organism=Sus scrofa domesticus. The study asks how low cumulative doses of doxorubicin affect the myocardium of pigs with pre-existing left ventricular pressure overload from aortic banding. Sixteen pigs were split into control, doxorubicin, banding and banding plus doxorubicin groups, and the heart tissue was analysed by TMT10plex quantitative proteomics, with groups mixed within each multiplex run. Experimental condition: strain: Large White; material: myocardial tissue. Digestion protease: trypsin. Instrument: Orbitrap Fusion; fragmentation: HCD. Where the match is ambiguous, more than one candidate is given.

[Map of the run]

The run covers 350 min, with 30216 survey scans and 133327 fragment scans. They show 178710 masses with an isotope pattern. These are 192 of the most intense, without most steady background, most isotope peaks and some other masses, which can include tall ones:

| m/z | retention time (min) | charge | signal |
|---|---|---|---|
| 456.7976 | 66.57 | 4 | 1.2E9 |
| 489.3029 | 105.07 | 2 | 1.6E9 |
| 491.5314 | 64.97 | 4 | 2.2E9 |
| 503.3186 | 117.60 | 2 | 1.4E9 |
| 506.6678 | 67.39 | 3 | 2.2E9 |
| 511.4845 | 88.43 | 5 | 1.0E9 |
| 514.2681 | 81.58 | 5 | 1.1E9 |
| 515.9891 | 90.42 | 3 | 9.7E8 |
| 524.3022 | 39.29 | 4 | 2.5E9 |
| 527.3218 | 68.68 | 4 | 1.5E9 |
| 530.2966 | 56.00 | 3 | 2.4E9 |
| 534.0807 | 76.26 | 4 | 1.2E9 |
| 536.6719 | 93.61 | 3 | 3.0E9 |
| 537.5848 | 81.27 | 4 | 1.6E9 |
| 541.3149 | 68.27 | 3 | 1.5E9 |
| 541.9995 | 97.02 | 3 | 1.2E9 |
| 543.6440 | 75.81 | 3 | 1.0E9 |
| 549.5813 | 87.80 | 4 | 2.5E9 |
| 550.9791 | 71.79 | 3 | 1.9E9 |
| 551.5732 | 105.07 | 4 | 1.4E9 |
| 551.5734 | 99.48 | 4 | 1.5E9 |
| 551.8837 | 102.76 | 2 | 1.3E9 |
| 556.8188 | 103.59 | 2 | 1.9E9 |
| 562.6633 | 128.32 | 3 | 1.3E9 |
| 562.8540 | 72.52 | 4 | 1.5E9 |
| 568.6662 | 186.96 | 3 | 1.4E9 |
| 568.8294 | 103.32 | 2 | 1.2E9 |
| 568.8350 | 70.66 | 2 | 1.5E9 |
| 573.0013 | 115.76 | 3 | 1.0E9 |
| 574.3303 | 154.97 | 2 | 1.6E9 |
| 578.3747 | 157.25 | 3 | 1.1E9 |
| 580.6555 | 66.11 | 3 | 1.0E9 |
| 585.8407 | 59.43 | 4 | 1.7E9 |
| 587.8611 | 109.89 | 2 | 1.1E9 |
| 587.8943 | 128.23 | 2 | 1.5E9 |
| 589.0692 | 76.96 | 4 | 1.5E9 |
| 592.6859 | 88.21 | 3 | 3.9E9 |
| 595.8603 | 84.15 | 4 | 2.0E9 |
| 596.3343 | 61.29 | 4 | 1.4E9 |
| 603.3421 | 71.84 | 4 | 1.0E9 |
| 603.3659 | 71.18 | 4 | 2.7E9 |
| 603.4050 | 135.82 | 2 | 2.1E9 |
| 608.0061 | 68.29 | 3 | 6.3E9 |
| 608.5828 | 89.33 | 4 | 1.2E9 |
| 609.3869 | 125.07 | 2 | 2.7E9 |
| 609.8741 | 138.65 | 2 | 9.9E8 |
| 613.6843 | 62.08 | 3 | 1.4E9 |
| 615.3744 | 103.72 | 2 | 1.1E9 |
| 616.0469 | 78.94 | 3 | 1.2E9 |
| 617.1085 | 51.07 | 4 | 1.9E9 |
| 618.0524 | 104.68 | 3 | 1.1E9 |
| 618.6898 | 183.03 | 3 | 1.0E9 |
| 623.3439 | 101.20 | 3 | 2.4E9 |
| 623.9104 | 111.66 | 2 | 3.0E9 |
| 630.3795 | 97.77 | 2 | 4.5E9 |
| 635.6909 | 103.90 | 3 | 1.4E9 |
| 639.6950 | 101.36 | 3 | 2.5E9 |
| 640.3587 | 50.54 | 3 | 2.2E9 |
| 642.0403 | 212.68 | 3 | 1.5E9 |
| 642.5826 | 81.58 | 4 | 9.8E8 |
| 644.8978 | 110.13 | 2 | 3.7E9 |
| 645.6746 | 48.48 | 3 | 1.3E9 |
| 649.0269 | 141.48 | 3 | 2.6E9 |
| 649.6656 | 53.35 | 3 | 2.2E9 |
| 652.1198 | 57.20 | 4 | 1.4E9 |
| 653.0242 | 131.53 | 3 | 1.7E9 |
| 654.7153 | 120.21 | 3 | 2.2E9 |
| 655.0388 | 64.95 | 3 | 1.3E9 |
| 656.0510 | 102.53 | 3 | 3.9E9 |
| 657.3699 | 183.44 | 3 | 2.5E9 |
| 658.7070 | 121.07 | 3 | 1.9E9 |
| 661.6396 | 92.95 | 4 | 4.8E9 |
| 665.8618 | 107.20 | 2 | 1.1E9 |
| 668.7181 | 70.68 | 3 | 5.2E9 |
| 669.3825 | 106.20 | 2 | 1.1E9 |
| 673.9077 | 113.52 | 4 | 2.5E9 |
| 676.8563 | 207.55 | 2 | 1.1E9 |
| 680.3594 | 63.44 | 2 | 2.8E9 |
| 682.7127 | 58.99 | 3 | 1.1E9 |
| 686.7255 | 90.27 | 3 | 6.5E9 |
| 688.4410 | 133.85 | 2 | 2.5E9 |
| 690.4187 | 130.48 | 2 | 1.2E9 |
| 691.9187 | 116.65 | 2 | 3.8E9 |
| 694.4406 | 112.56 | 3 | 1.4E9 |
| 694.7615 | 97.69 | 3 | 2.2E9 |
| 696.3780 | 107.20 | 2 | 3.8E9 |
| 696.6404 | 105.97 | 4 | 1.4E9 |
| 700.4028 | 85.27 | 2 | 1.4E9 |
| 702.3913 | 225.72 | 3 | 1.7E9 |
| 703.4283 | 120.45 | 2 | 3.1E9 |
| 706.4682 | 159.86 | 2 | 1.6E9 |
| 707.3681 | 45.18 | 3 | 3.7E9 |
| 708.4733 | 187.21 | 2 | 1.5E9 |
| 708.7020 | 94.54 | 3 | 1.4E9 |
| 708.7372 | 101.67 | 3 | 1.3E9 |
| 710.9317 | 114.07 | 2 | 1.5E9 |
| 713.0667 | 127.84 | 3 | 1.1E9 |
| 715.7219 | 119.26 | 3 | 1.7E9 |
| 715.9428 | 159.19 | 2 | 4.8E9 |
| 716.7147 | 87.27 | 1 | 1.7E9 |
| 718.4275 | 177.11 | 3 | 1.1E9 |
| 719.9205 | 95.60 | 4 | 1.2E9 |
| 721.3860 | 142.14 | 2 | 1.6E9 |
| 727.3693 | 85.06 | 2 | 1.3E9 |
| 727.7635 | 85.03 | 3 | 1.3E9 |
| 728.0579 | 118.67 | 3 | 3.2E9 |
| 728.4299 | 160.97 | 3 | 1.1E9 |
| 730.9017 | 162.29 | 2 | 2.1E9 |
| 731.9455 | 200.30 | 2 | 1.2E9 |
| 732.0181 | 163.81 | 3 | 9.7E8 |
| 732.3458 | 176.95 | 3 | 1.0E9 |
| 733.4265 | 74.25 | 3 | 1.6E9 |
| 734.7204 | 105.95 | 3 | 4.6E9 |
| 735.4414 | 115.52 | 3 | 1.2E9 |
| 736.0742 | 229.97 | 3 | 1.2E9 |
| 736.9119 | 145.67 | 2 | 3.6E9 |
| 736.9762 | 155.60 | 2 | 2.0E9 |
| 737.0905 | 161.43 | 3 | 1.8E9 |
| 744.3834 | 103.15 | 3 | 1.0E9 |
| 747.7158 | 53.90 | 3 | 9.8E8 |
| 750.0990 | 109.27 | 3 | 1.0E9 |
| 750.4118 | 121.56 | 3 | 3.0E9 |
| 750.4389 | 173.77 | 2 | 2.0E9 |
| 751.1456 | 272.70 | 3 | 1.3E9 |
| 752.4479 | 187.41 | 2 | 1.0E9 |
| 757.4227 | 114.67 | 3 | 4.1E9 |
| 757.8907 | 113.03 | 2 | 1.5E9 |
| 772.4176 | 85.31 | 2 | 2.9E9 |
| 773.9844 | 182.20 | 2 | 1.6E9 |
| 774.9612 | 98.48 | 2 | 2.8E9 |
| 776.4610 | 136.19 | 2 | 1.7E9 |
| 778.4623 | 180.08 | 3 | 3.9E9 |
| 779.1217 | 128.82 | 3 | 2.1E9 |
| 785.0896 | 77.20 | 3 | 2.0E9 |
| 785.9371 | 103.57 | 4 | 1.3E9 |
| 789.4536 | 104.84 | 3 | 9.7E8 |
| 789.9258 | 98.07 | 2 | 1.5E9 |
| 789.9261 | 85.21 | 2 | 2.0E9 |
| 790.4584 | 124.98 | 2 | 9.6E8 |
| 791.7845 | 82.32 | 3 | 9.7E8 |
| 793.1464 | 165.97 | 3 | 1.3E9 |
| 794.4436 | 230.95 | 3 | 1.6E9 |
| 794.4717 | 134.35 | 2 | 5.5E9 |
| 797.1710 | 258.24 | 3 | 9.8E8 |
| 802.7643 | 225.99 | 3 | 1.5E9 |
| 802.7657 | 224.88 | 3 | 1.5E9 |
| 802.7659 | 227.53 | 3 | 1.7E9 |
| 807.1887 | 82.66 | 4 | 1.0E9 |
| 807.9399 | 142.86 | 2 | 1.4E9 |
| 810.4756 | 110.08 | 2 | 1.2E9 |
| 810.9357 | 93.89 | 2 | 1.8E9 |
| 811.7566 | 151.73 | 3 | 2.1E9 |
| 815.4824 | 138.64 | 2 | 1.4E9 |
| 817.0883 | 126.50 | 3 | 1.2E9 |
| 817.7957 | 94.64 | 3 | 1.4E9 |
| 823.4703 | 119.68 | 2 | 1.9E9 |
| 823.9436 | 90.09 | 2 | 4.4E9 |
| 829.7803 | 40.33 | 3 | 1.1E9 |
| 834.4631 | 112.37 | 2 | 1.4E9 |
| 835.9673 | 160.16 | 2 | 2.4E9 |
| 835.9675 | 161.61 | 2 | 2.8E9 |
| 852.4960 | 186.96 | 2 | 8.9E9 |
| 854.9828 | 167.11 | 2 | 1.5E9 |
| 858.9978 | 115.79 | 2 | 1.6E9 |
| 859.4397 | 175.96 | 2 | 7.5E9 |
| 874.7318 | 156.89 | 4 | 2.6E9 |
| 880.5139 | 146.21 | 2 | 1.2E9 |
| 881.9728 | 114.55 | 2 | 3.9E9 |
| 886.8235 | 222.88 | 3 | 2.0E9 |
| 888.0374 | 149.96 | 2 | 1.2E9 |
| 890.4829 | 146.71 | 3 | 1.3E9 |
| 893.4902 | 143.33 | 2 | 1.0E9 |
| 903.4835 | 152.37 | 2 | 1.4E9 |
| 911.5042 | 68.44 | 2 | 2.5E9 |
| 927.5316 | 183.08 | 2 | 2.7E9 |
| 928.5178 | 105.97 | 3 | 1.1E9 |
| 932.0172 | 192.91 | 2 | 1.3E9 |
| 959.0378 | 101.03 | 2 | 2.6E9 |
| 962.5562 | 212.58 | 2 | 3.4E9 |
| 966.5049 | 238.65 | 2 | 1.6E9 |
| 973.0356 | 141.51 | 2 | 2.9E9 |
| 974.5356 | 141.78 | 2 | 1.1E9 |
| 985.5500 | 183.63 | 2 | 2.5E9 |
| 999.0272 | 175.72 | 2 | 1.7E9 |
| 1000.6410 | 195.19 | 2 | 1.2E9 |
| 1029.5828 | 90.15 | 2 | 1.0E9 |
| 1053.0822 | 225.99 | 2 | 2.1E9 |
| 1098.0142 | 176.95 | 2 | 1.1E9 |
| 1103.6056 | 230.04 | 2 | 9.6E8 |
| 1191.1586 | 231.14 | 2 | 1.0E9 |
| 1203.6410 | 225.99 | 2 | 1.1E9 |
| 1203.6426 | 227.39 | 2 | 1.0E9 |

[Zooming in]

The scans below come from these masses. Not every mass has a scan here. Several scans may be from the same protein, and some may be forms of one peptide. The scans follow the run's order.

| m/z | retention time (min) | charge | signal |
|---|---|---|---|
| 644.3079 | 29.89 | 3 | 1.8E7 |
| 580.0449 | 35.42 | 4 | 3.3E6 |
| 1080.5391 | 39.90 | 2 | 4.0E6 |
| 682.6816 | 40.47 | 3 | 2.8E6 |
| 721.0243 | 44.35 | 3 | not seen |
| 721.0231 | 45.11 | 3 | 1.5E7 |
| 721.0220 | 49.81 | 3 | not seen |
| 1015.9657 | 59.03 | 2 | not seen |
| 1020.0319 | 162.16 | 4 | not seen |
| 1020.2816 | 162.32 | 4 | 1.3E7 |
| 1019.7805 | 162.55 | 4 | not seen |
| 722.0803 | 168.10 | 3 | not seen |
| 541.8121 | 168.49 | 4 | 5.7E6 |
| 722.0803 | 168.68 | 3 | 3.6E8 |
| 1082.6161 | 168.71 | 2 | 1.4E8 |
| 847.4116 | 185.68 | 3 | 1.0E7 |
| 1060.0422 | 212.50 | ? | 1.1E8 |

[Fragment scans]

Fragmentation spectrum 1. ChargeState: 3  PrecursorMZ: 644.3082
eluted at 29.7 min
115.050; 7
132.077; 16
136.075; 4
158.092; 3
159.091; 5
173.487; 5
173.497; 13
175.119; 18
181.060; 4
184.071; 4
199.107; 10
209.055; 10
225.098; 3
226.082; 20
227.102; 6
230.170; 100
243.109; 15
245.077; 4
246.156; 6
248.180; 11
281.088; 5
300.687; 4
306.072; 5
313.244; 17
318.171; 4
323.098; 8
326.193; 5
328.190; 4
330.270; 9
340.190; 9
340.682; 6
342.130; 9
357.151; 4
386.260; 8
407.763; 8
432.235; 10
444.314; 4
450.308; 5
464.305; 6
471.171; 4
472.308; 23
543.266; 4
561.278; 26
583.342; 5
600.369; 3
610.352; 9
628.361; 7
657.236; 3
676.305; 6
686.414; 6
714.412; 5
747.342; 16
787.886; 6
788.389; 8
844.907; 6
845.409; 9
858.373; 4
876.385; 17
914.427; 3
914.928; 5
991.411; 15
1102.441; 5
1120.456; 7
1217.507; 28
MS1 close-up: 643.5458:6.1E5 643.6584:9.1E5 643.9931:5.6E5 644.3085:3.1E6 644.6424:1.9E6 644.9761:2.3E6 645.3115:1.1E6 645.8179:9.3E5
Shortlist:
* NQNK(+229.16)PEDEADEWAR 0.99
Source protein: LIM domain binding 3 (A0A4X1VGV3)
Fragment assignments:
  158.092 y1-NH3
  159.091 imm(W)
  175.119 y1
  225.098 b2-H2O
  226.082 b2-NH3
  230.170 whole tag
  243.109 b2
  246.156 y2
  342.130 int(PED)
  357.151 b3
  432.235 y3
  471.171 int(PEDE)
  543.266 y4-H2O
  561.278 y4
  600.369 int(QNK(+229.16))
  657.236 int(PEDEAD)
  676.305 y5
  686.414 a4
  714.412 b4
  747.342 y6
  787.886 y11(2+)
  788.389 y11(2+) iso1
  844.907 y12(2+)
  845.409 y12(2+) iso1
  858.373 y7-H2O
  876.385 y7
  991.411 y8
  1102.441 y9-H2O
  1120.456 y9
  1217.507 y10

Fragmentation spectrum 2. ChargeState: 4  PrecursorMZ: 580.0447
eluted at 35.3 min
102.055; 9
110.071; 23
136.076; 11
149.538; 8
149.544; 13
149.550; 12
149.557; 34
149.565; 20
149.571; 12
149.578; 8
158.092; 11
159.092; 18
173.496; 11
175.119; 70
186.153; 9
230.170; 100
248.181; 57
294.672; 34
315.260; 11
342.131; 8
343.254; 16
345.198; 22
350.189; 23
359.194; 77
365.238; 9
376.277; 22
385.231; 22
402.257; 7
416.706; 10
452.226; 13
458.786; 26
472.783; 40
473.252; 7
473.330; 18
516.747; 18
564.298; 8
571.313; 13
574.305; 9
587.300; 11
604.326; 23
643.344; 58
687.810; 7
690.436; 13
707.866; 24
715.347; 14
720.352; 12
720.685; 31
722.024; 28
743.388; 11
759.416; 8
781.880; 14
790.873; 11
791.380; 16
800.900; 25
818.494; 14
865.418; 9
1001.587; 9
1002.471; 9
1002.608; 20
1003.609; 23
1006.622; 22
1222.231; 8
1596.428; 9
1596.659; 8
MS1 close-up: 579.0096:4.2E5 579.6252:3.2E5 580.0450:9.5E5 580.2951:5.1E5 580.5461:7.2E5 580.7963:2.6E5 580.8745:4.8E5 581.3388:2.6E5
Shortlist:
* (+229.16)-N(+0.98)QNK(+229.16)PEDEADEWARR 0.98
Source protein: LIM domain binding 3 (A0A4X1VGV3)
Fragment assignments:
  102.055 imm(E)
  158.092 y1-NH3
  159.092 imm(W)
  175.119 y1
  230.170 whole tag
  294.672 y4(2+)
  342.131 int(PED)
  345.198 b1
  350.189 y5-H2O(2+)
  359.194 y5(2+)
  385.231 y3-NH3
  402.257 y3
  416.706 y6(2+)
  452.226 y7(2+)
  472.783 b4(2+)
  473.252 b2
  516.747 y8(2+)
  571.313 y4-NH3
  587.300 b3
  643.344 b7(2+)
  707.866 b8(2+)
  743.388 b9(2+)
  800.900 b10(2+)
  865.418 b11(2+)

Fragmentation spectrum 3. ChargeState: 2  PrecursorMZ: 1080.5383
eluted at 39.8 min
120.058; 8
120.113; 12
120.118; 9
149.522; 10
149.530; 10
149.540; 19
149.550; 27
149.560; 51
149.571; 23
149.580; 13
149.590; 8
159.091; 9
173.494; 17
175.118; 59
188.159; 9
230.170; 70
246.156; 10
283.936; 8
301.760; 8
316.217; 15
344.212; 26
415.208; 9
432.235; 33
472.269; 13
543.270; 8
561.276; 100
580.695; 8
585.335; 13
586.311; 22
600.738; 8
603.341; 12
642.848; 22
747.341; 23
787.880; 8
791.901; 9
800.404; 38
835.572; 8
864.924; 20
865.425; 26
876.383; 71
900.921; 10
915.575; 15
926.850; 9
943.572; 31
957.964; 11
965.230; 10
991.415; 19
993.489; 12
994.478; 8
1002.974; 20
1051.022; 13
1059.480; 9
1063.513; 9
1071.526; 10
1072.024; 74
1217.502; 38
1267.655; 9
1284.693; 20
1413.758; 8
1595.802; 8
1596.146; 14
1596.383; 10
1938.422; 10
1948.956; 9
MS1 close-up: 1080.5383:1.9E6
Relative to scan 1, the neutral mass is about 229.16 Da heavier. Recurring here: that scan's y2, y3, y4, y6, y7, y8, y10 and y11(2+). Moved by the same mass: that scan's b2 to 472.269, b3 to 586.311, b4 to 943.572.
Shortlist:
* (+229.16)-NQNK(+229.16)PEDEADEWAR 0.99
Source protein: LIM domain binding 3 (A0A4X1VGV3)
Fragment assignments:
  159.091 imm(W)
  175.118 y1
  230.170 whole tag
  246.156 y2
  316.217 a1
  344.212 b1
  415.208 y3-NH3
  432.235 y3
  472.269 b2
  543.270 y4-H2O
  561.276 y4
  586.311 b3
  600.738 y10-NH3(2+)
  642.848 b7(2+)
  747.341 y6
  787.880 y11(2+)
  800.404 b10(2+)
  864.924 b11(2+)
  865.425 b11(2+) iso1
  876.383 y7
  915.575 a4
  943.572 b4
  957.964 b12(2+)
  991.415 y8
  993.489 b13(2+)
  1071.526 p-H2O(2+)
  1072.024 p-NH3(2+)
  1217.502 y10
  1267.655 b7-NH3
  1284.693 b7

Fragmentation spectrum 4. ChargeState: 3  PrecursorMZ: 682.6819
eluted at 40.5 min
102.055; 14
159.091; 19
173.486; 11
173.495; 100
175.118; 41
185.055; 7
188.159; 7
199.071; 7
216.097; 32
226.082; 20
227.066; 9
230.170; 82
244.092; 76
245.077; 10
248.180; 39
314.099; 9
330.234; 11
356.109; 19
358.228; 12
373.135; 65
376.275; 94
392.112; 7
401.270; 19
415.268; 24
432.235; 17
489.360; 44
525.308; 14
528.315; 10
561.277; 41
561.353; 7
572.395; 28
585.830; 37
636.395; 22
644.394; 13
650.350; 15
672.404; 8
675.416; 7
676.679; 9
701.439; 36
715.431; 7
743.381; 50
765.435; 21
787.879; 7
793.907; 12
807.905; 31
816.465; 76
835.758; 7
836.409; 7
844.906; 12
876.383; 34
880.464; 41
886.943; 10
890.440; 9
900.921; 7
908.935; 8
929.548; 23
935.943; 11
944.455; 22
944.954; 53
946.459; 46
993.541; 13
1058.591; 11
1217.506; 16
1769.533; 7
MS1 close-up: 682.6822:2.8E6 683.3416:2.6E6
Compared with scan 3, this peptide measures about 114.04 Da lighter. The peaks in common include that scan's y1, y3, y4, y7, y10 and y11(2+). Shifted by that mass, divided by the ion's charge: scan 3's b2 to 358.228 (b1 here), b7(2+) to 585.830 (b6(2+) here), b10(2+) to 743.381 (b9(2+) here), b11(2+) to 807.905 (b10(2+) here).
Shortlist:
* (+229.16)-QNK(+229.16)PEDEADEWAR 0.99
Source protein: LIM domain binding 3 (A0A4X1VGV3)
Fragment assignments:
  102.055 imm(E)
  159.091 imm(W)
  175.118 y1
  230.170 whole tag
  330.234 a1
  358.228 b1
  415.268 b3(2+)
  432.235 y3
  528.315 b5(2+)
  561.277 y4
  585.830 b6(2+)
  650.350 b7(2+)
  676.679 p-H2O(3+)
  743.381 b9(2+)
  787.879 y11(2+)
  807.905 b10(2+)
  844.906 y12(2+)
  876.383 y7
  1217.506 y10

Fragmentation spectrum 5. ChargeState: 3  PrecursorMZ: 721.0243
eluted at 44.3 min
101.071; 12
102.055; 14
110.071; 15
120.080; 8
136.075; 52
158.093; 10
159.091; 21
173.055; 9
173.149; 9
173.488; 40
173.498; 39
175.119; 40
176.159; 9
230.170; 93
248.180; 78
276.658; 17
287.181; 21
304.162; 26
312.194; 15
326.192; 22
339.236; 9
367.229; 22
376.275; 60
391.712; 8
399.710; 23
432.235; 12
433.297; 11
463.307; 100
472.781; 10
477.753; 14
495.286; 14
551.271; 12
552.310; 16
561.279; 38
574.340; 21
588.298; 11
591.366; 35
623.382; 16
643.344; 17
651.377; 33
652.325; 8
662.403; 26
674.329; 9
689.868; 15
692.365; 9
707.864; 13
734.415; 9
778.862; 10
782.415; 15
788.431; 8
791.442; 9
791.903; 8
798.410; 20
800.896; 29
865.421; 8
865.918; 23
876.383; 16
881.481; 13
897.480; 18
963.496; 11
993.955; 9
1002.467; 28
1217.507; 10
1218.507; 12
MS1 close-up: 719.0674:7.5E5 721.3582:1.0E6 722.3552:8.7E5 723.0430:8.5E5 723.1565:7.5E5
Shortlist:
* (+229.16)-NQN(+0.98)K(+229.16)PEDEADEWAR 0.30
* (+229.16)-N(+0.98)QNK(+229.16)PEDEADEWAR 0.20
* (+229.16)-NQ(+0.98)NK(+229.16)PEDEADEWAR 0.10
The fragments leave the site open.
Source protein: LIM domain binding 3 (A0A4X1VGV3), if the peptide is right
Fragment assignments for the leading candidate:
  101.071 imm(Q)
  102.055 imm(E)
  158.093 y1-NH3
  159.091 imm(W)
  175.119 y1
  230.170 whole tag
  432.235 y3
  472.781 b4(2+)
  561.279 y4
  643.344 b7(2+)
  707.864 b8(2+)
  800.896 b10(2+)
  865.421 b11(2+)
  876.383 y7
  1217.507 y10
  1218.507 y10 iso1

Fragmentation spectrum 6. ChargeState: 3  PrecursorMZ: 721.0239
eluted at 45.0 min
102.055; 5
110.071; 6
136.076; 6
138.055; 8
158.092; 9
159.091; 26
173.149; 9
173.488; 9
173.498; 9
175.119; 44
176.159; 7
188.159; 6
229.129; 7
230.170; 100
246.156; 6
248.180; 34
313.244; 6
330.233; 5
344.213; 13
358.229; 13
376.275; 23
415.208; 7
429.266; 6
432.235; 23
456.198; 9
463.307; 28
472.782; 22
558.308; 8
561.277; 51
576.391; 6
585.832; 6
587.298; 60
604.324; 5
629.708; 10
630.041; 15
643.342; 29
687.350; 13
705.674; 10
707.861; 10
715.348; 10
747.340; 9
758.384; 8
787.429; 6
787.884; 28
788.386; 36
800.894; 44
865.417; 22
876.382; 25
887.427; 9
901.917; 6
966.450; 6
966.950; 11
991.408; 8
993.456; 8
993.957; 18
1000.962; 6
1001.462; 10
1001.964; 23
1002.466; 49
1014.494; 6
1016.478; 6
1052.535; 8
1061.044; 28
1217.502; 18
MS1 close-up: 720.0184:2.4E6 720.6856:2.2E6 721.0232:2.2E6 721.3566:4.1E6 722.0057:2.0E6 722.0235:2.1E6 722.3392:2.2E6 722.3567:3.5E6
Against scan 3, the neutral mass is about 0.99 Da heavier. Shared peaks include scan 3's y2, y3, y4, y6, y7, y8, y10 and y11(2+). Moved by the same mass, divided by the ion's charge: scan 3's b3 to 587.298, b7(2+) to 643.342, b10(2+) to 800.894, b11(2+) to 865.417.
Shortlist:
* (+229.16)-NQN(+0.98)K(+229.16)PEDEADEWAR 0.95
Source protein: LIM domain binding 3 (A0A4X1VGV3)
Fragment assignments:
  102.055 imm(E)
  158.092 y1-NH3
  159.091 imm(W)
  175.119 y1
  229.129 y2-NH3
  230.170 whole tag
  246.156 y2
  344.213 b1
  415.208 y3-NH3
  432.235 y3
  472.782 b4(2+)
  561.277 y4
  585.832 b6(2+)
  587.298 b3
  643.342 b7(2+)
  707.861 b8(2+)
  715.348 p-NH3(3+)
  747.340 y6
  787.884 y11(2+)
  788.386 y11(2+) iso1
  800.894 b10(2+)
  865.417 b11(2+)
  876.382 y7
  991.408 y8
  1217.502 y10

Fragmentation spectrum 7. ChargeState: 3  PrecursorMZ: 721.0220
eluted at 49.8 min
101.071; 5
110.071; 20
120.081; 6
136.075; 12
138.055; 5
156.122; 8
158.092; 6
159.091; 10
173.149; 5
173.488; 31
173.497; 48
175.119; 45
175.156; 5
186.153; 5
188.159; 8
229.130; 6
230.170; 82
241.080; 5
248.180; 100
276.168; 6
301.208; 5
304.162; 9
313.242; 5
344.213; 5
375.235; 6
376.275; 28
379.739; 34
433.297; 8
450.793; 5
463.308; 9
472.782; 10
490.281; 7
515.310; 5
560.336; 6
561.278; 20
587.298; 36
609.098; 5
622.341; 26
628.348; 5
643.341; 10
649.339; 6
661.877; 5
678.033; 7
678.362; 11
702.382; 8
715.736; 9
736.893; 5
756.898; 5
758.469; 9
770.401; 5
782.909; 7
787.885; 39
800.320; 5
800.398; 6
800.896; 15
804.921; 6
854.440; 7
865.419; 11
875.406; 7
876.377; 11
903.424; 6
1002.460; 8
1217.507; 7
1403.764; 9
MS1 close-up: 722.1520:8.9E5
The same precursor as scan 6, but 5 min later. Shared peaks include that scan's b7(2+), b10(2+), b11(2+), y1, y4, y7, y10 and y11(2+).
Shortlist:
* (+229.16)-NQN(+0.98)K(+229.16)PEDEADEWAR 0.98
Source protein: LIM domain binding 3 (A0A4X1VGV3)
Fragment assignments:
  101.071 imm(Q)
  158.092 y1-NH3
  159.091 imm(W)
  175.119 y1
  229.130 y2-NH3
  230.170 whole tag
  344.213 b1
  472.782 b4(2+)
  561.278 y4
  587.298 b3
  643.341 b7(2+)
  787.885 y11(2+)
  800.896 b10(2+)
  865.419 b11(2+)
  876.377 y7
  1217.507 y10

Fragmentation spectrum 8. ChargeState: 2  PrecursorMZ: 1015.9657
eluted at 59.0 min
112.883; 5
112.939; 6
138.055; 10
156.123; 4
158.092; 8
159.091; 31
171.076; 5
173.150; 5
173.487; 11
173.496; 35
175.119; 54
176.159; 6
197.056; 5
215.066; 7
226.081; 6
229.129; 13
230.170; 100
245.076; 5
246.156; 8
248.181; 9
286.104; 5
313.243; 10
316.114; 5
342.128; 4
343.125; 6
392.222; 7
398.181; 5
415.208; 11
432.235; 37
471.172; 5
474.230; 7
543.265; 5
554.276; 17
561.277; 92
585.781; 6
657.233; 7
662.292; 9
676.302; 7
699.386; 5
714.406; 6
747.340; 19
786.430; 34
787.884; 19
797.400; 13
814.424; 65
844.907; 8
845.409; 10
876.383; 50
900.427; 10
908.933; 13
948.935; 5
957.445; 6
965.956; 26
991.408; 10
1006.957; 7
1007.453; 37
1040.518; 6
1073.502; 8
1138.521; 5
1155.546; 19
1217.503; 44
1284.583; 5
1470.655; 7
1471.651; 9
Compared with scan 1, this peptide measures about 100.01 Da heavier. Recurring here: scan 1's y2, y3, y4, y5, y6, y7, y8 and y10. Shifted by that mass: scan 1's b4 to 814.424.
Shortlist:
* (+229.16)-NQNK(+100.02)PEDEADEWAR 0.90
Source protein: LIM domain binding 3 (A0A4X1VGV3)
Fragment assignments:
  158.092 y1-NH3
  159.091 imm(W)
  175.119 y1
  229.129 y2-NH3
  230.170 whole tag
  245.076 int(ED)
  246.156 y2
  316.114 int(DEA)
  342.128 int(PED)
  415.208 y3-NH3
  432.235 y3
  471.172 int(PEDE)
  543.265 y4-H2O
  561.277 y4
  657.233 int(PEDEAD)
  676.302 y5
  747.340 y6
  786.430 a4
  797.400 b4-NH3
  814.424 b4
  876.383 y7
  991.408 y8
  1006.957 p-H2O(2+)
  1007.453 p-NH3(2+)
  1040.518 b6
  1138.521 b7-NH3
  1155.546 b7
  1217.503 y10
  1284.583 b8
  1470.655 b10
  1471.651 b10 iso1

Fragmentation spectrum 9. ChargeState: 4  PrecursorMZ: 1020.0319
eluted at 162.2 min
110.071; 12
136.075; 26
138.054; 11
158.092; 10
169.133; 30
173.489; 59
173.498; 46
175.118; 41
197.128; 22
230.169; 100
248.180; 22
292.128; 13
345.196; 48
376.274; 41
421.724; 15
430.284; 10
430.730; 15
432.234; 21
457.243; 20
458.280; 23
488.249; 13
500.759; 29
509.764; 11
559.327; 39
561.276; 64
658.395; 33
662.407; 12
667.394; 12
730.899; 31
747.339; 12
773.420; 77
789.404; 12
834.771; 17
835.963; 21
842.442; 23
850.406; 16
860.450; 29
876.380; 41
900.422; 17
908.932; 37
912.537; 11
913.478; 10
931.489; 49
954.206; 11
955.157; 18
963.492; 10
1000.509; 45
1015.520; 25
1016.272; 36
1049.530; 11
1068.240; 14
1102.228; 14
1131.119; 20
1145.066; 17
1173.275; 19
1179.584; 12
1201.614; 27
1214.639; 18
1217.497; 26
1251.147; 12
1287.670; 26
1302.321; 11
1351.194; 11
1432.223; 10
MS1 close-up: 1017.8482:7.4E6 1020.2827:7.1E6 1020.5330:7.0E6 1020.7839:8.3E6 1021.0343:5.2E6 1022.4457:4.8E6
Against scan 6, the neutral mass is about 1916.05 Da heavier. Shared peaks include scan 6's y1, y3, y4, y6, y7 and y10.
Shortlist:
* (+229.16)-DLTVDSASPVYQAVIK(+229.16)N(+0.98)QNK(+229.16)PEDEADEWAR 0.98
Source protein: LIM domain binding 3 (A0A4X1VGV3)
Fragment assignments:
  136.075 imm(Y)
  158.092 y1-NH3
  169.133 int(PV-CO)
  175.118 y1
  197.128 int(PV)
  230.169 whole tag
  292.128 int(YQ)
  345.196 b1
  430.284 a2
  432.234 y3
  458.280 b2
  488.249 int(PVYQ)
  559.327 b3
  561.276 y4
  658.395 b4
  747.339 y6
  773.420 b5
  842.442 b6-H2O
  860.450 b6
  876.380 y7
  900.422 y13-NH3(2+)
  908.932 y13(2+)
  913.478 b7-H2O
  931.489 b7
  954.206 b20(3+)
  955.157 y20(3+)
  1000.509 b8-H2O
  1015.520 p-H2O(4+)
  1049.530 y23(3+)
  1102.228 y25(3+)
  1131.119 b17(2+)
  1145.066 y15(2+)
  1201.614 y16(2+)
  1214.639 b10
  1217.497 y10
  1251.147 y17(2+)
  1432.223 y20(2+)

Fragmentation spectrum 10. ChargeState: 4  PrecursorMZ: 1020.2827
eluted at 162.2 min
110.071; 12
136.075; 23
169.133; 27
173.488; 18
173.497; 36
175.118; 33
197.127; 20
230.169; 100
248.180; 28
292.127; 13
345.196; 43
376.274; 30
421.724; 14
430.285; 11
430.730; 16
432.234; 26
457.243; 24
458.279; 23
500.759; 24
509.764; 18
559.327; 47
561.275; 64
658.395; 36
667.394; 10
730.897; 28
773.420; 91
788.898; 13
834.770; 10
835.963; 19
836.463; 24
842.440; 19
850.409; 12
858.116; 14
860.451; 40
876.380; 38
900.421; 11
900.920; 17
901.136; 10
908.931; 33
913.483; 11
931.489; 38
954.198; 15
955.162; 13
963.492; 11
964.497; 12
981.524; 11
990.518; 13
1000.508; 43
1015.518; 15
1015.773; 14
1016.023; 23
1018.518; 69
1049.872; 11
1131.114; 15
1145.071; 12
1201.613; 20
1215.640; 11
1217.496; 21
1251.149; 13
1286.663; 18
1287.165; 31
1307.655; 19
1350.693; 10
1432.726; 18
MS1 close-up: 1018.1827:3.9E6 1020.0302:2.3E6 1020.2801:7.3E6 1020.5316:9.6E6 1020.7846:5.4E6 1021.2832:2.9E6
Shortlist:
* (+229.16)-DLTVDSASPVYQAVIK(+229.16)N(+0.98)QNK(+229.16)PEDEADEWAR at M+1 0.85
Source protein: LIM domain binding 3 (A0A4X1VGV3)
Fragment assignments:
  136.075 imm(Y)
  169.133 int(PV-CO)
  175.118 y1
  197.127 int(PV)
  230.169 whole tag
  292.127 int(YQ)
  345.196 b1
  430.285 a2
  432.234 y3
  458.279 b2
  559.327 b3
  561.275 y4
  658.395 b4
  773.420 b5
  842.440 b6-H2O
  858.116 y18(3+)
  860.451 b6
  876.380 y7
  900.421 y13-NH3(2+)
  900.920 y13-NH3(2+) iso1
  908.931 y13(2+)
  913.483 b7-H2O
  931.489 b7
  954.198 b20(3+)
  955.162 y20(3+)
  1000.508 b8-H2O
  1015.518 p-H2O(4+)
  1015.773 p-NH3(4+)
  1016.023 p-NH3(4+) iso1
  1018.518 b8
  1131.114 b17(2+)
  1145.071 y15(2+)
  1201.613 y16(2+)
  1217.496 y10
  1251.149 y17(2+)
  1286.663 y18(2+)
  1287.165 y18(2+) iso1
  1350.693 y19(2+)

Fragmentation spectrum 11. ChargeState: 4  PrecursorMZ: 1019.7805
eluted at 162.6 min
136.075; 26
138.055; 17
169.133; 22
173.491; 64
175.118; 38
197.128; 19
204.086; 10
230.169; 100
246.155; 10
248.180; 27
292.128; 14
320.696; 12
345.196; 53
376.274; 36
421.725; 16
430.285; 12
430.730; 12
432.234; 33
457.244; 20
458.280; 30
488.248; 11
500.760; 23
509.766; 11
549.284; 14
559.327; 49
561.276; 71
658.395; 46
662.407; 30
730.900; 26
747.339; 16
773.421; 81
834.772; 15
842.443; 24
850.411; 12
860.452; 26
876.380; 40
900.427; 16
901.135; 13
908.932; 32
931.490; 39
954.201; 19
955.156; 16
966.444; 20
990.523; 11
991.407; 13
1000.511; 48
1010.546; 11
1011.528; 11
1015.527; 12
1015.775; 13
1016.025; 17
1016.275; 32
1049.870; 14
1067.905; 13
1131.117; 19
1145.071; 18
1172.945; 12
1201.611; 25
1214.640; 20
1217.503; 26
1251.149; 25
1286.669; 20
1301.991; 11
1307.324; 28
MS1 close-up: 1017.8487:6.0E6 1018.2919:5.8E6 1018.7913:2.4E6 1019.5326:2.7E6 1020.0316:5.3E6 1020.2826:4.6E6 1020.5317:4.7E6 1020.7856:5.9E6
Compared with scan 9, the neutral mass is about 1.01 Da lighter. Shared peaks include scan 9's b10, y1, y3, y4, y6, y7, y10 and y13(2+).
Shortlist:
* (+229.16)-DLTVDSASPVYQAVIK(+229.16)NQNK(+229.16)PEDEADEWAR 0.99
Source protein: LIM domain binding 3 (A0A4X1VGV3)
Fragment assignments:
  136.075 imm(Y)
  169.133 int(PV-CO)
  175.118 y1
  197.128 int(PV)
  230.169 whole tag
  246.155 y2
  292.128 int(YQ)
  345.196 b1
  430.285 a2
  432.234 y3
  458.280 b2
  488.248 int(PVYQ)
  559.327 b3
  561.276 y4
  658.395 b4
  747.339 y6
  773.421 b5
  842.443 b6-H2O
  860.452 b6
  876.380 y7
  900.427 y13-NH3(2+)
  908.932 y13(2+)
  931.490 b7
  991.407 y8
  1000.511 b8-H2O
  1015.527 p-NH3(4+)
  1015.775 p-NH3(4+) iso1
  1016.025 p-NH3(4+) iso2
  1016.275 p-NH3(4+) iso3
  1214.640 b10
  1217.503 y10

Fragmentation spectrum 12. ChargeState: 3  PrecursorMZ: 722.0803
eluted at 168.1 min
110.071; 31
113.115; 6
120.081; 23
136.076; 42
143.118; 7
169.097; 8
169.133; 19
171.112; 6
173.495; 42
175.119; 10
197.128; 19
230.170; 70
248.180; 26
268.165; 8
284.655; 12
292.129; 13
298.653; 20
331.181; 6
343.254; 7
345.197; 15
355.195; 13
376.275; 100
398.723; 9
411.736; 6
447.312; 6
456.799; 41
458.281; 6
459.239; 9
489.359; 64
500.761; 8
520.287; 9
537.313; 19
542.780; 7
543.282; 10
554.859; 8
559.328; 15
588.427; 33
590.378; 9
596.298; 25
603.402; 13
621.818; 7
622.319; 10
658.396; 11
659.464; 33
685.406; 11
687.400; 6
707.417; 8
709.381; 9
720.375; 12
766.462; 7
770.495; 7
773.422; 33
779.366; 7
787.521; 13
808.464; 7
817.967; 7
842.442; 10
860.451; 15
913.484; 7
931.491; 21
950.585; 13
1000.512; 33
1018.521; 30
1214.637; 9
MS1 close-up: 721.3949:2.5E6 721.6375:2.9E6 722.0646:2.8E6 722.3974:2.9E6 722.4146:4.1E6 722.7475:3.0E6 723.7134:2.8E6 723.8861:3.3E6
Compared with scan 11, this peptide measures about 1911.87 Da lighter. Recurring here: scan 11's b1, b2, b3, b4, b5, b6, b7 and b10.
Shortlist:
* (+229.16)-DLTVDSASPVYQAVIK(+229.16) 0.99
Source protein: LIM domain binding 3 (A0A4X1VGV3)
Fragment assignments:
  136.076 imm(Y)
  143.118 int(AV-CO)
  169.133 int(PV-CO)
  171.112 int(AV)
  197.128 int(PV)
  230.170 whole tag
  292.129 int(YQ)
  345.197 b1
  355.195 int(ASPV)
  376.275 y1
  458.281 b2
  489.359 y2
  559.328 b3
  588.427 y3
  658.396 b4
  659.464 y4
  687.400 y11-H2O(2+)
  770.495 y5-NH3
  773.422 b5
  787.521 y5
  842.442 b6-H2O
  860.451 b6
  913.484 b7-H2O
  931.491 b7
  950.585 y6
  1000.512 b8-H2O
  1018.521 b8
  1214.637 b10

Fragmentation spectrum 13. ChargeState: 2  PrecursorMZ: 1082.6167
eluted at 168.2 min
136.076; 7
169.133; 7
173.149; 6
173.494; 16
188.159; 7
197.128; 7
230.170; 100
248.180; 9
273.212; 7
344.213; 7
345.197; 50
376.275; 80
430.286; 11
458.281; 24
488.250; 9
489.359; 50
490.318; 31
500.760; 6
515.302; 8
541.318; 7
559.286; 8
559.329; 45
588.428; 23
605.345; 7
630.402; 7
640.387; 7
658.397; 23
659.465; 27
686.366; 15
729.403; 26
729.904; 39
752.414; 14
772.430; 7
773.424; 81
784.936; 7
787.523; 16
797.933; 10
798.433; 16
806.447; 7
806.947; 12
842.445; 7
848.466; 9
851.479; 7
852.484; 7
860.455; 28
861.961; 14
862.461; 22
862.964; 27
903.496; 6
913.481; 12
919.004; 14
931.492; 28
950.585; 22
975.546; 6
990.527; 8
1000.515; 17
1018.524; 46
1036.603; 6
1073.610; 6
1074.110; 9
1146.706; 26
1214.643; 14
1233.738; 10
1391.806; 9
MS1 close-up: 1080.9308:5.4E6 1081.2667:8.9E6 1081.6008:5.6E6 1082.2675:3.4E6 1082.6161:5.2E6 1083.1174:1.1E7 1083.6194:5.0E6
Same neutral mass as scan 12, at another charge and at about the same time. The peaks in common include scan 12's b8, b10, y1, y2, y3, y4, y5 and y6.
Shortlist:
* (+229.16)-DLTVDSASPVYQAVIK(+229.16) 0.99
Source protein: LIM domain binding 3 (A0A4X1VGV3)
Fragment assignments:
  136.076 imm(Y)
  169.133 int(PV-CO)
  197.128 int(PV)
  230.170 whole tag
  345.197 b1
  376.275 y1
  430.286 a2
  458.281 b2
  488.250 int(PVYQ)
  489.359 y2
  541.318 b3-H2O
  559.286 int(PVYQA)
  559.329 b3
  588.428 y3
  630.402 a4
  640.387 b4-H2O
  658.397 b4
  659.465 y4
  773.424 b5
  787.523 y5
  842.445 b6-H2O
  860.455 b6
  903.496 a7
  913.481 b7-H2O
  931.492 b7
  950.585 y6
  990.527 a8
  1000.515 b8-H2O
  1018.524 b8
  1073.610 p-H2O(2+)
  1074.110 p-NH3(2+)
  1146.706 y8
  1214.643 b10
  1233.738 y9
  1391.806 y11

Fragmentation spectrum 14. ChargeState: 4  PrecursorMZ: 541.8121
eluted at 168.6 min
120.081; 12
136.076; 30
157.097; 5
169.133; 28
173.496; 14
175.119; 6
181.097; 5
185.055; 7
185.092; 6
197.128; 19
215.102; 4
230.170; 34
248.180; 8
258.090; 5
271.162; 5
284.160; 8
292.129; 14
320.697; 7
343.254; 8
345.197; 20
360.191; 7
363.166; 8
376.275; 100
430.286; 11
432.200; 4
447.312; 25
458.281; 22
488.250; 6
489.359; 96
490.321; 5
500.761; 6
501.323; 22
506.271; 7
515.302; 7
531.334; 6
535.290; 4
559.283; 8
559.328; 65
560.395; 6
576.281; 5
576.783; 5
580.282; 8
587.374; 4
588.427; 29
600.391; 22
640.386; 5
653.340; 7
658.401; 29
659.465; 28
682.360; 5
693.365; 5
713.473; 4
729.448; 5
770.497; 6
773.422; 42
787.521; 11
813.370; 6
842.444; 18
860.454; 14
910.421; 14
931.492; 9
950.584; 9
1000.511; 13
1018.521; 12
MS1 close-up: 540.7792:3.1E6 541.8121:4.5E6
The same neutral mass as scan 12, at another charge and at about the same time. Recurring here: that scan's b7, b8, y1, y2, y3, y4, y5 and y6.
Shortlist:
* (+229.16)-DLTVDSASPVYQAVIK(+229.16) 0.99
Source protein: LIM domain binding 3 (A0A4X1VGV3)
Fragment assignments:
  136.076 imm(Y)
  157.097 int(SP-CO)
  169.133 int(PV-CO)
  185.092 int(SP)
  197.128 int(PV)
  215.102 int(VD)
  230.170 whole tag
  284.160 int(SPV)
  292.129 int(YQ)
  345.197 b1
  360.191 int(PVY)
  363.166 int(YQA)
  376.275 y1
  430.286 a2
  458.281 b2
  488.250 int(PVYQ)
  489.359 y2
  531.334 a3
  559.283 int(PVYQA)
  559.328 b3
  588.427 y3
  640.386 b4-H2O
  658.401 b4
  659.465 y4
  770.497 y5-NH3
  773.422 b5
  787.521 y5
  842.444 b6-H2O
  860.454 b6
  931.492 b7
  950.584 y6
  1000.511 b8-H2O
  1018.521 b8

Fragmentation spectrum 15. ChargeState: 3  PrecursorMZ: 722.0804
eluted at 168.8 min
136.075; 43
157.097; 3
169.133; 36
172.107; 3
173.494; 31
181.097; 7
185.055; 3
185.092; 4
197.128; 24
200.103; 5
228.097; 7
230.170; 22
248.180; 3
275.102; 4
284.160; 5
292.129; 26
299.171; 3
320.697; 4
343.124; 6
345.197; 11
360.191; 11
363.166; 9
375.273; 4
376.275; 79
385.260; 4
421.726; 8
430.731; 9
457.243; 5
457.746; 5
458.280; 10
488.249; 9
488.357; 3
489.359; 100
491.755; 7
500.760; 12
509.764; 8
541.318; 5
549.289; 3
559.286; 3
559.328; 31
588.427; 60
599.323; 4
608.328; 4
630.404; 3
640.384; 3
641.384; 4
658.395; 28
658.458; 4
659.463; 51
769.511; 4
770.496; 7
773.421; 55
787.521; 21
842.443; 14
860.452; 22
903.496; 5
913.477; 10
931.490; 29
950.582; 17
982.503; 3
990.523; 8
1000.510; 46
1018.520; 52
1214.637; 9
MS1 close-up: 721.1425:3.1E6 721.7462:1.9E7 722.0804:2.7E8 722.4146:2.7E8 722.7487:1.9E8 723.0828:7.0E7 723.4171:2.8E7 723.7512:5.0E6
Same neutral mass as scan 14, at another charge and at about the same time. The peaks in common include scan 14's b7, b8, y1, y2, y3, y4, y5 and y6.
Shortlist:
* (+229.16)-DLTVDSASPVYQAVIK(+229.16) 0.99
Source protein: LIM domain binding 3 (A0A4X1VGV3)
Fragment assignments:
  136.075 imm(Y)
  157.097 int(SP-CO)
  169.133 int(PV-CO)
  172.107 int(QA-CO)
  185.092 int(SP)
  197.128 int(PV)
  200.103 int(QA)
  230.170 whole tag
  284.160 int(SPV)
  292.129 int(YQ)
  299.171 int(QAV)
  345.197 b1
  360.191 int(PVY)
  363.166 int(YQA)
  376.275 y1
  458.280 b2
  488.249 int(PVYQ)
  489.359 y2
  541.318 b3-H2O
  559.286 int(PVYQA)
  559.328 b3
  588.427 y3
  630.404 a4
  640.384 b4-H2O
  658.395 b4
  659.463 y4
  770.496 y5-NH3
  773.421 b5
  787.521 y5
  842.443 b6-H2O
  860.452 b6
  903.496 a7
  913.477 b7-H2O
  931.490 b7
  950.582 y6
  990.523 a8
  1000.510 b8-H2O
  1018.520 b8
  1214.637 b10

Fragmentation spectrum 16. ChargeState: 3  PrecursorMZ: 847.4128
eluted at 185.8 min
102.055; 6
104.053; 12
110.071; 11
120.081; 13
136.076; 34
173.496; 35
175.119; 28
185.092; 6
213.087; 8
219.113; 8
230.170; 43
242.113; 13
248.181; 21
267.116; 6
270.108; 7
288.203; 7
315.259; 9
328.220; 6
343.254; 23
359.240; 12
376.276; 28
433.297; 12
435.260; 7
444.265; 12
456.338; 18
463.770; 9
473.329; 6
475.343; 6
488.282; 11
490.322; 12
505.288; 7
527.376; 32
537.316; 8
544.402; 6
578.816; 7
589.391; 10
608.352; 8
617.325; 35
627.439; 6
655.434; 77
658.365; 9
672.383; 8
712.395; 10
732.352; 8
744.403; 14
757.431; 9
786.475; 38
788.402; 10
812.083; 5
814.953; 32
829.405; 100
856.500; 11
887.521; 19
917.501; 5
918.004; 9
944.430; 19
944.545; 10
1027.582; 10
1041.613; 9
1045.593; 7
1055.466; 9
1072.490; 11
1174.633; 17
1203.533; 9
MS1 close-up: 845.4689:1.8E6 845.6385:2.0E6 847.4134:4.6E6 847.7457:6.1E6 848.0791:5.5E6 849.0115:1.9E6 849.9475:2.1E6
Shortlist:
* (+229.16)-ILAQMTGTEYMQDPDEEALR 0.99
Source protein: LIM domain binding 3 (A0A4X1VGV3)
Fragment assignments:
  102.055 imm(E)
  104.053 imm(M)
  136.076 imm(Y)
  175.119 y1
  185.092 int(DP-CO)
  213.087 int(DP)
  230.170 whole tag
  288.203 y2
  315.259 a1
  343.254 b1
  359.240 y3
  456.338 b2
  488.282 y4
  527.376 b3
  617.325 y5
  627.439 a4
  655.434 b4
  732.352 y6
  786.475 b5
  829.405 y7
  887.521 b6
  944.430 y8
  944.545 b7
  1027.582 b8-H2O
  1045.593 b8
  1055.466 y9-NH3
  1072.490 y9
  1174.633 b9
  1203.533 y10

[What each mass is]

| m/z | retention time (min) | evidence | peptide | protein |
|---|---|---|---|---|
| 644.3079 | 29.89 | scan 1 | NQNK(+229.16)PEDEADEWAR | LIM domain binding 3 (A0A4X1VGV3) |
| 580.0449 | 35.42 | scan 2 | (+229.16)-N(+0.98)QNK(+229.16)PEDEADEWARR | LIM domain binding 3 (A0A4X1VGV3) |
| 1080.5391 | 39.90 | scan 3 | (+229.16)-NQNK(+229.16)PEDEADEWAR | LIM domain binding 3 (A0A4X1VGV3) |
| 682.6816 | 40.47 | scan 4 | (+229.16)-QNK(+229.16)PEDEADEWAR | LIM domain binding 3 (A0A4X1VGV3) |
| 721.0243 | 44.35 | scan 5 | (+229.16)-NQN(+0.98)K(+229.16)PEDEADEWAR (only a guess) | LIM domain binding 3 (A0A4X1VGV3), if the peptide is right |
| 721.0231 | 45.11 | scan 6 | (+229.16)-NQN(+0.98)K(+229.16)PEDEADEWAR | LIM domain binding 3 (A0A4X1VGV3) |
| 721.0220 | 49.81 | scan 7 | (+229.16)-NQN(+0.98)K(+229.16)PEDEADEWAR | LIM domain binding 3 (A0A4X1VGV3) |
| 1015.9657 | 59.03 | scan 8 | (+229.16)-NQNK(+100.02)PEDEADEWAR | LIM domain binding 3 (A0A4X1VGV3) |
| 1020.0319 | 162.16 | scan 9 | (+229.16)-DLTVDSASPVYQAVIK(+229.16)N(+0.98)QNK(+229.16)PEDEADEWAR | LIM domain binding 3 (A0A4X1VGV3) |
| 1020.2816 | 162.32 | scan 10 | (+229.16)-DLTVDSASPVYQAVIK(+229.16)N(+0.98)QNK(+229.16)PEDEADEWAR at M+1 | LIM domain binding 3 (A0A4X1VGV3) |
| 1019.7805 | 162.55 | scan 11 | (+229.16)-DLTVDSASPVYQAVIK(+229.16)NQNK(+229.16)PEDEADEWAR | LIM domain binding 3 (A0A4X1VGV3) |
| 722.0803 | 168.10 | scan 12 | (+229.16)-DLTVDSASPVYQAVIK(+229.16) | LIM domain binding 3 (A0A4X1VGV3) |
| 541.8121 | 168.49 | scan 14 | (+229.16)-DLTVDSASPVYQAVIK(+229.16) | LIM domain binding 3 (A0A4X1VGV3) |
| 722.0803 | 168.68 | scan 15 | (+229.16)-DLTVDSASPVYQAVIK(+229.16) | LIM domain binding 3 (A0A4X1VGV3) |
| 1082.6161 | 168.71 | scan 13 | (+229.16)-DLTVDSASPVYQAVIK(+229.16) | LIM domain binding 3 (A0A4X1VGV3) |
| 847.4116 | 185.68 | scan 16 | (+229.16)-ILAQMTGTEYMQDPDEEALR | LIM domain binding 3 (A0A4X1VGV3) |
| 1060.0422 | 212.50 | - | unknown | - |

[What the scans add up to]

- Scans 1, 2, 3, 4, 6, 7, 8, 9, 10, 11, 12, 13, 14, 15 and 16: 6 peptides of LIM domain binding 3 (A0A4X1VGV3). These scans cover residues 236-266 and 277-296 of its 713 residues. Scan 5 may belong here too.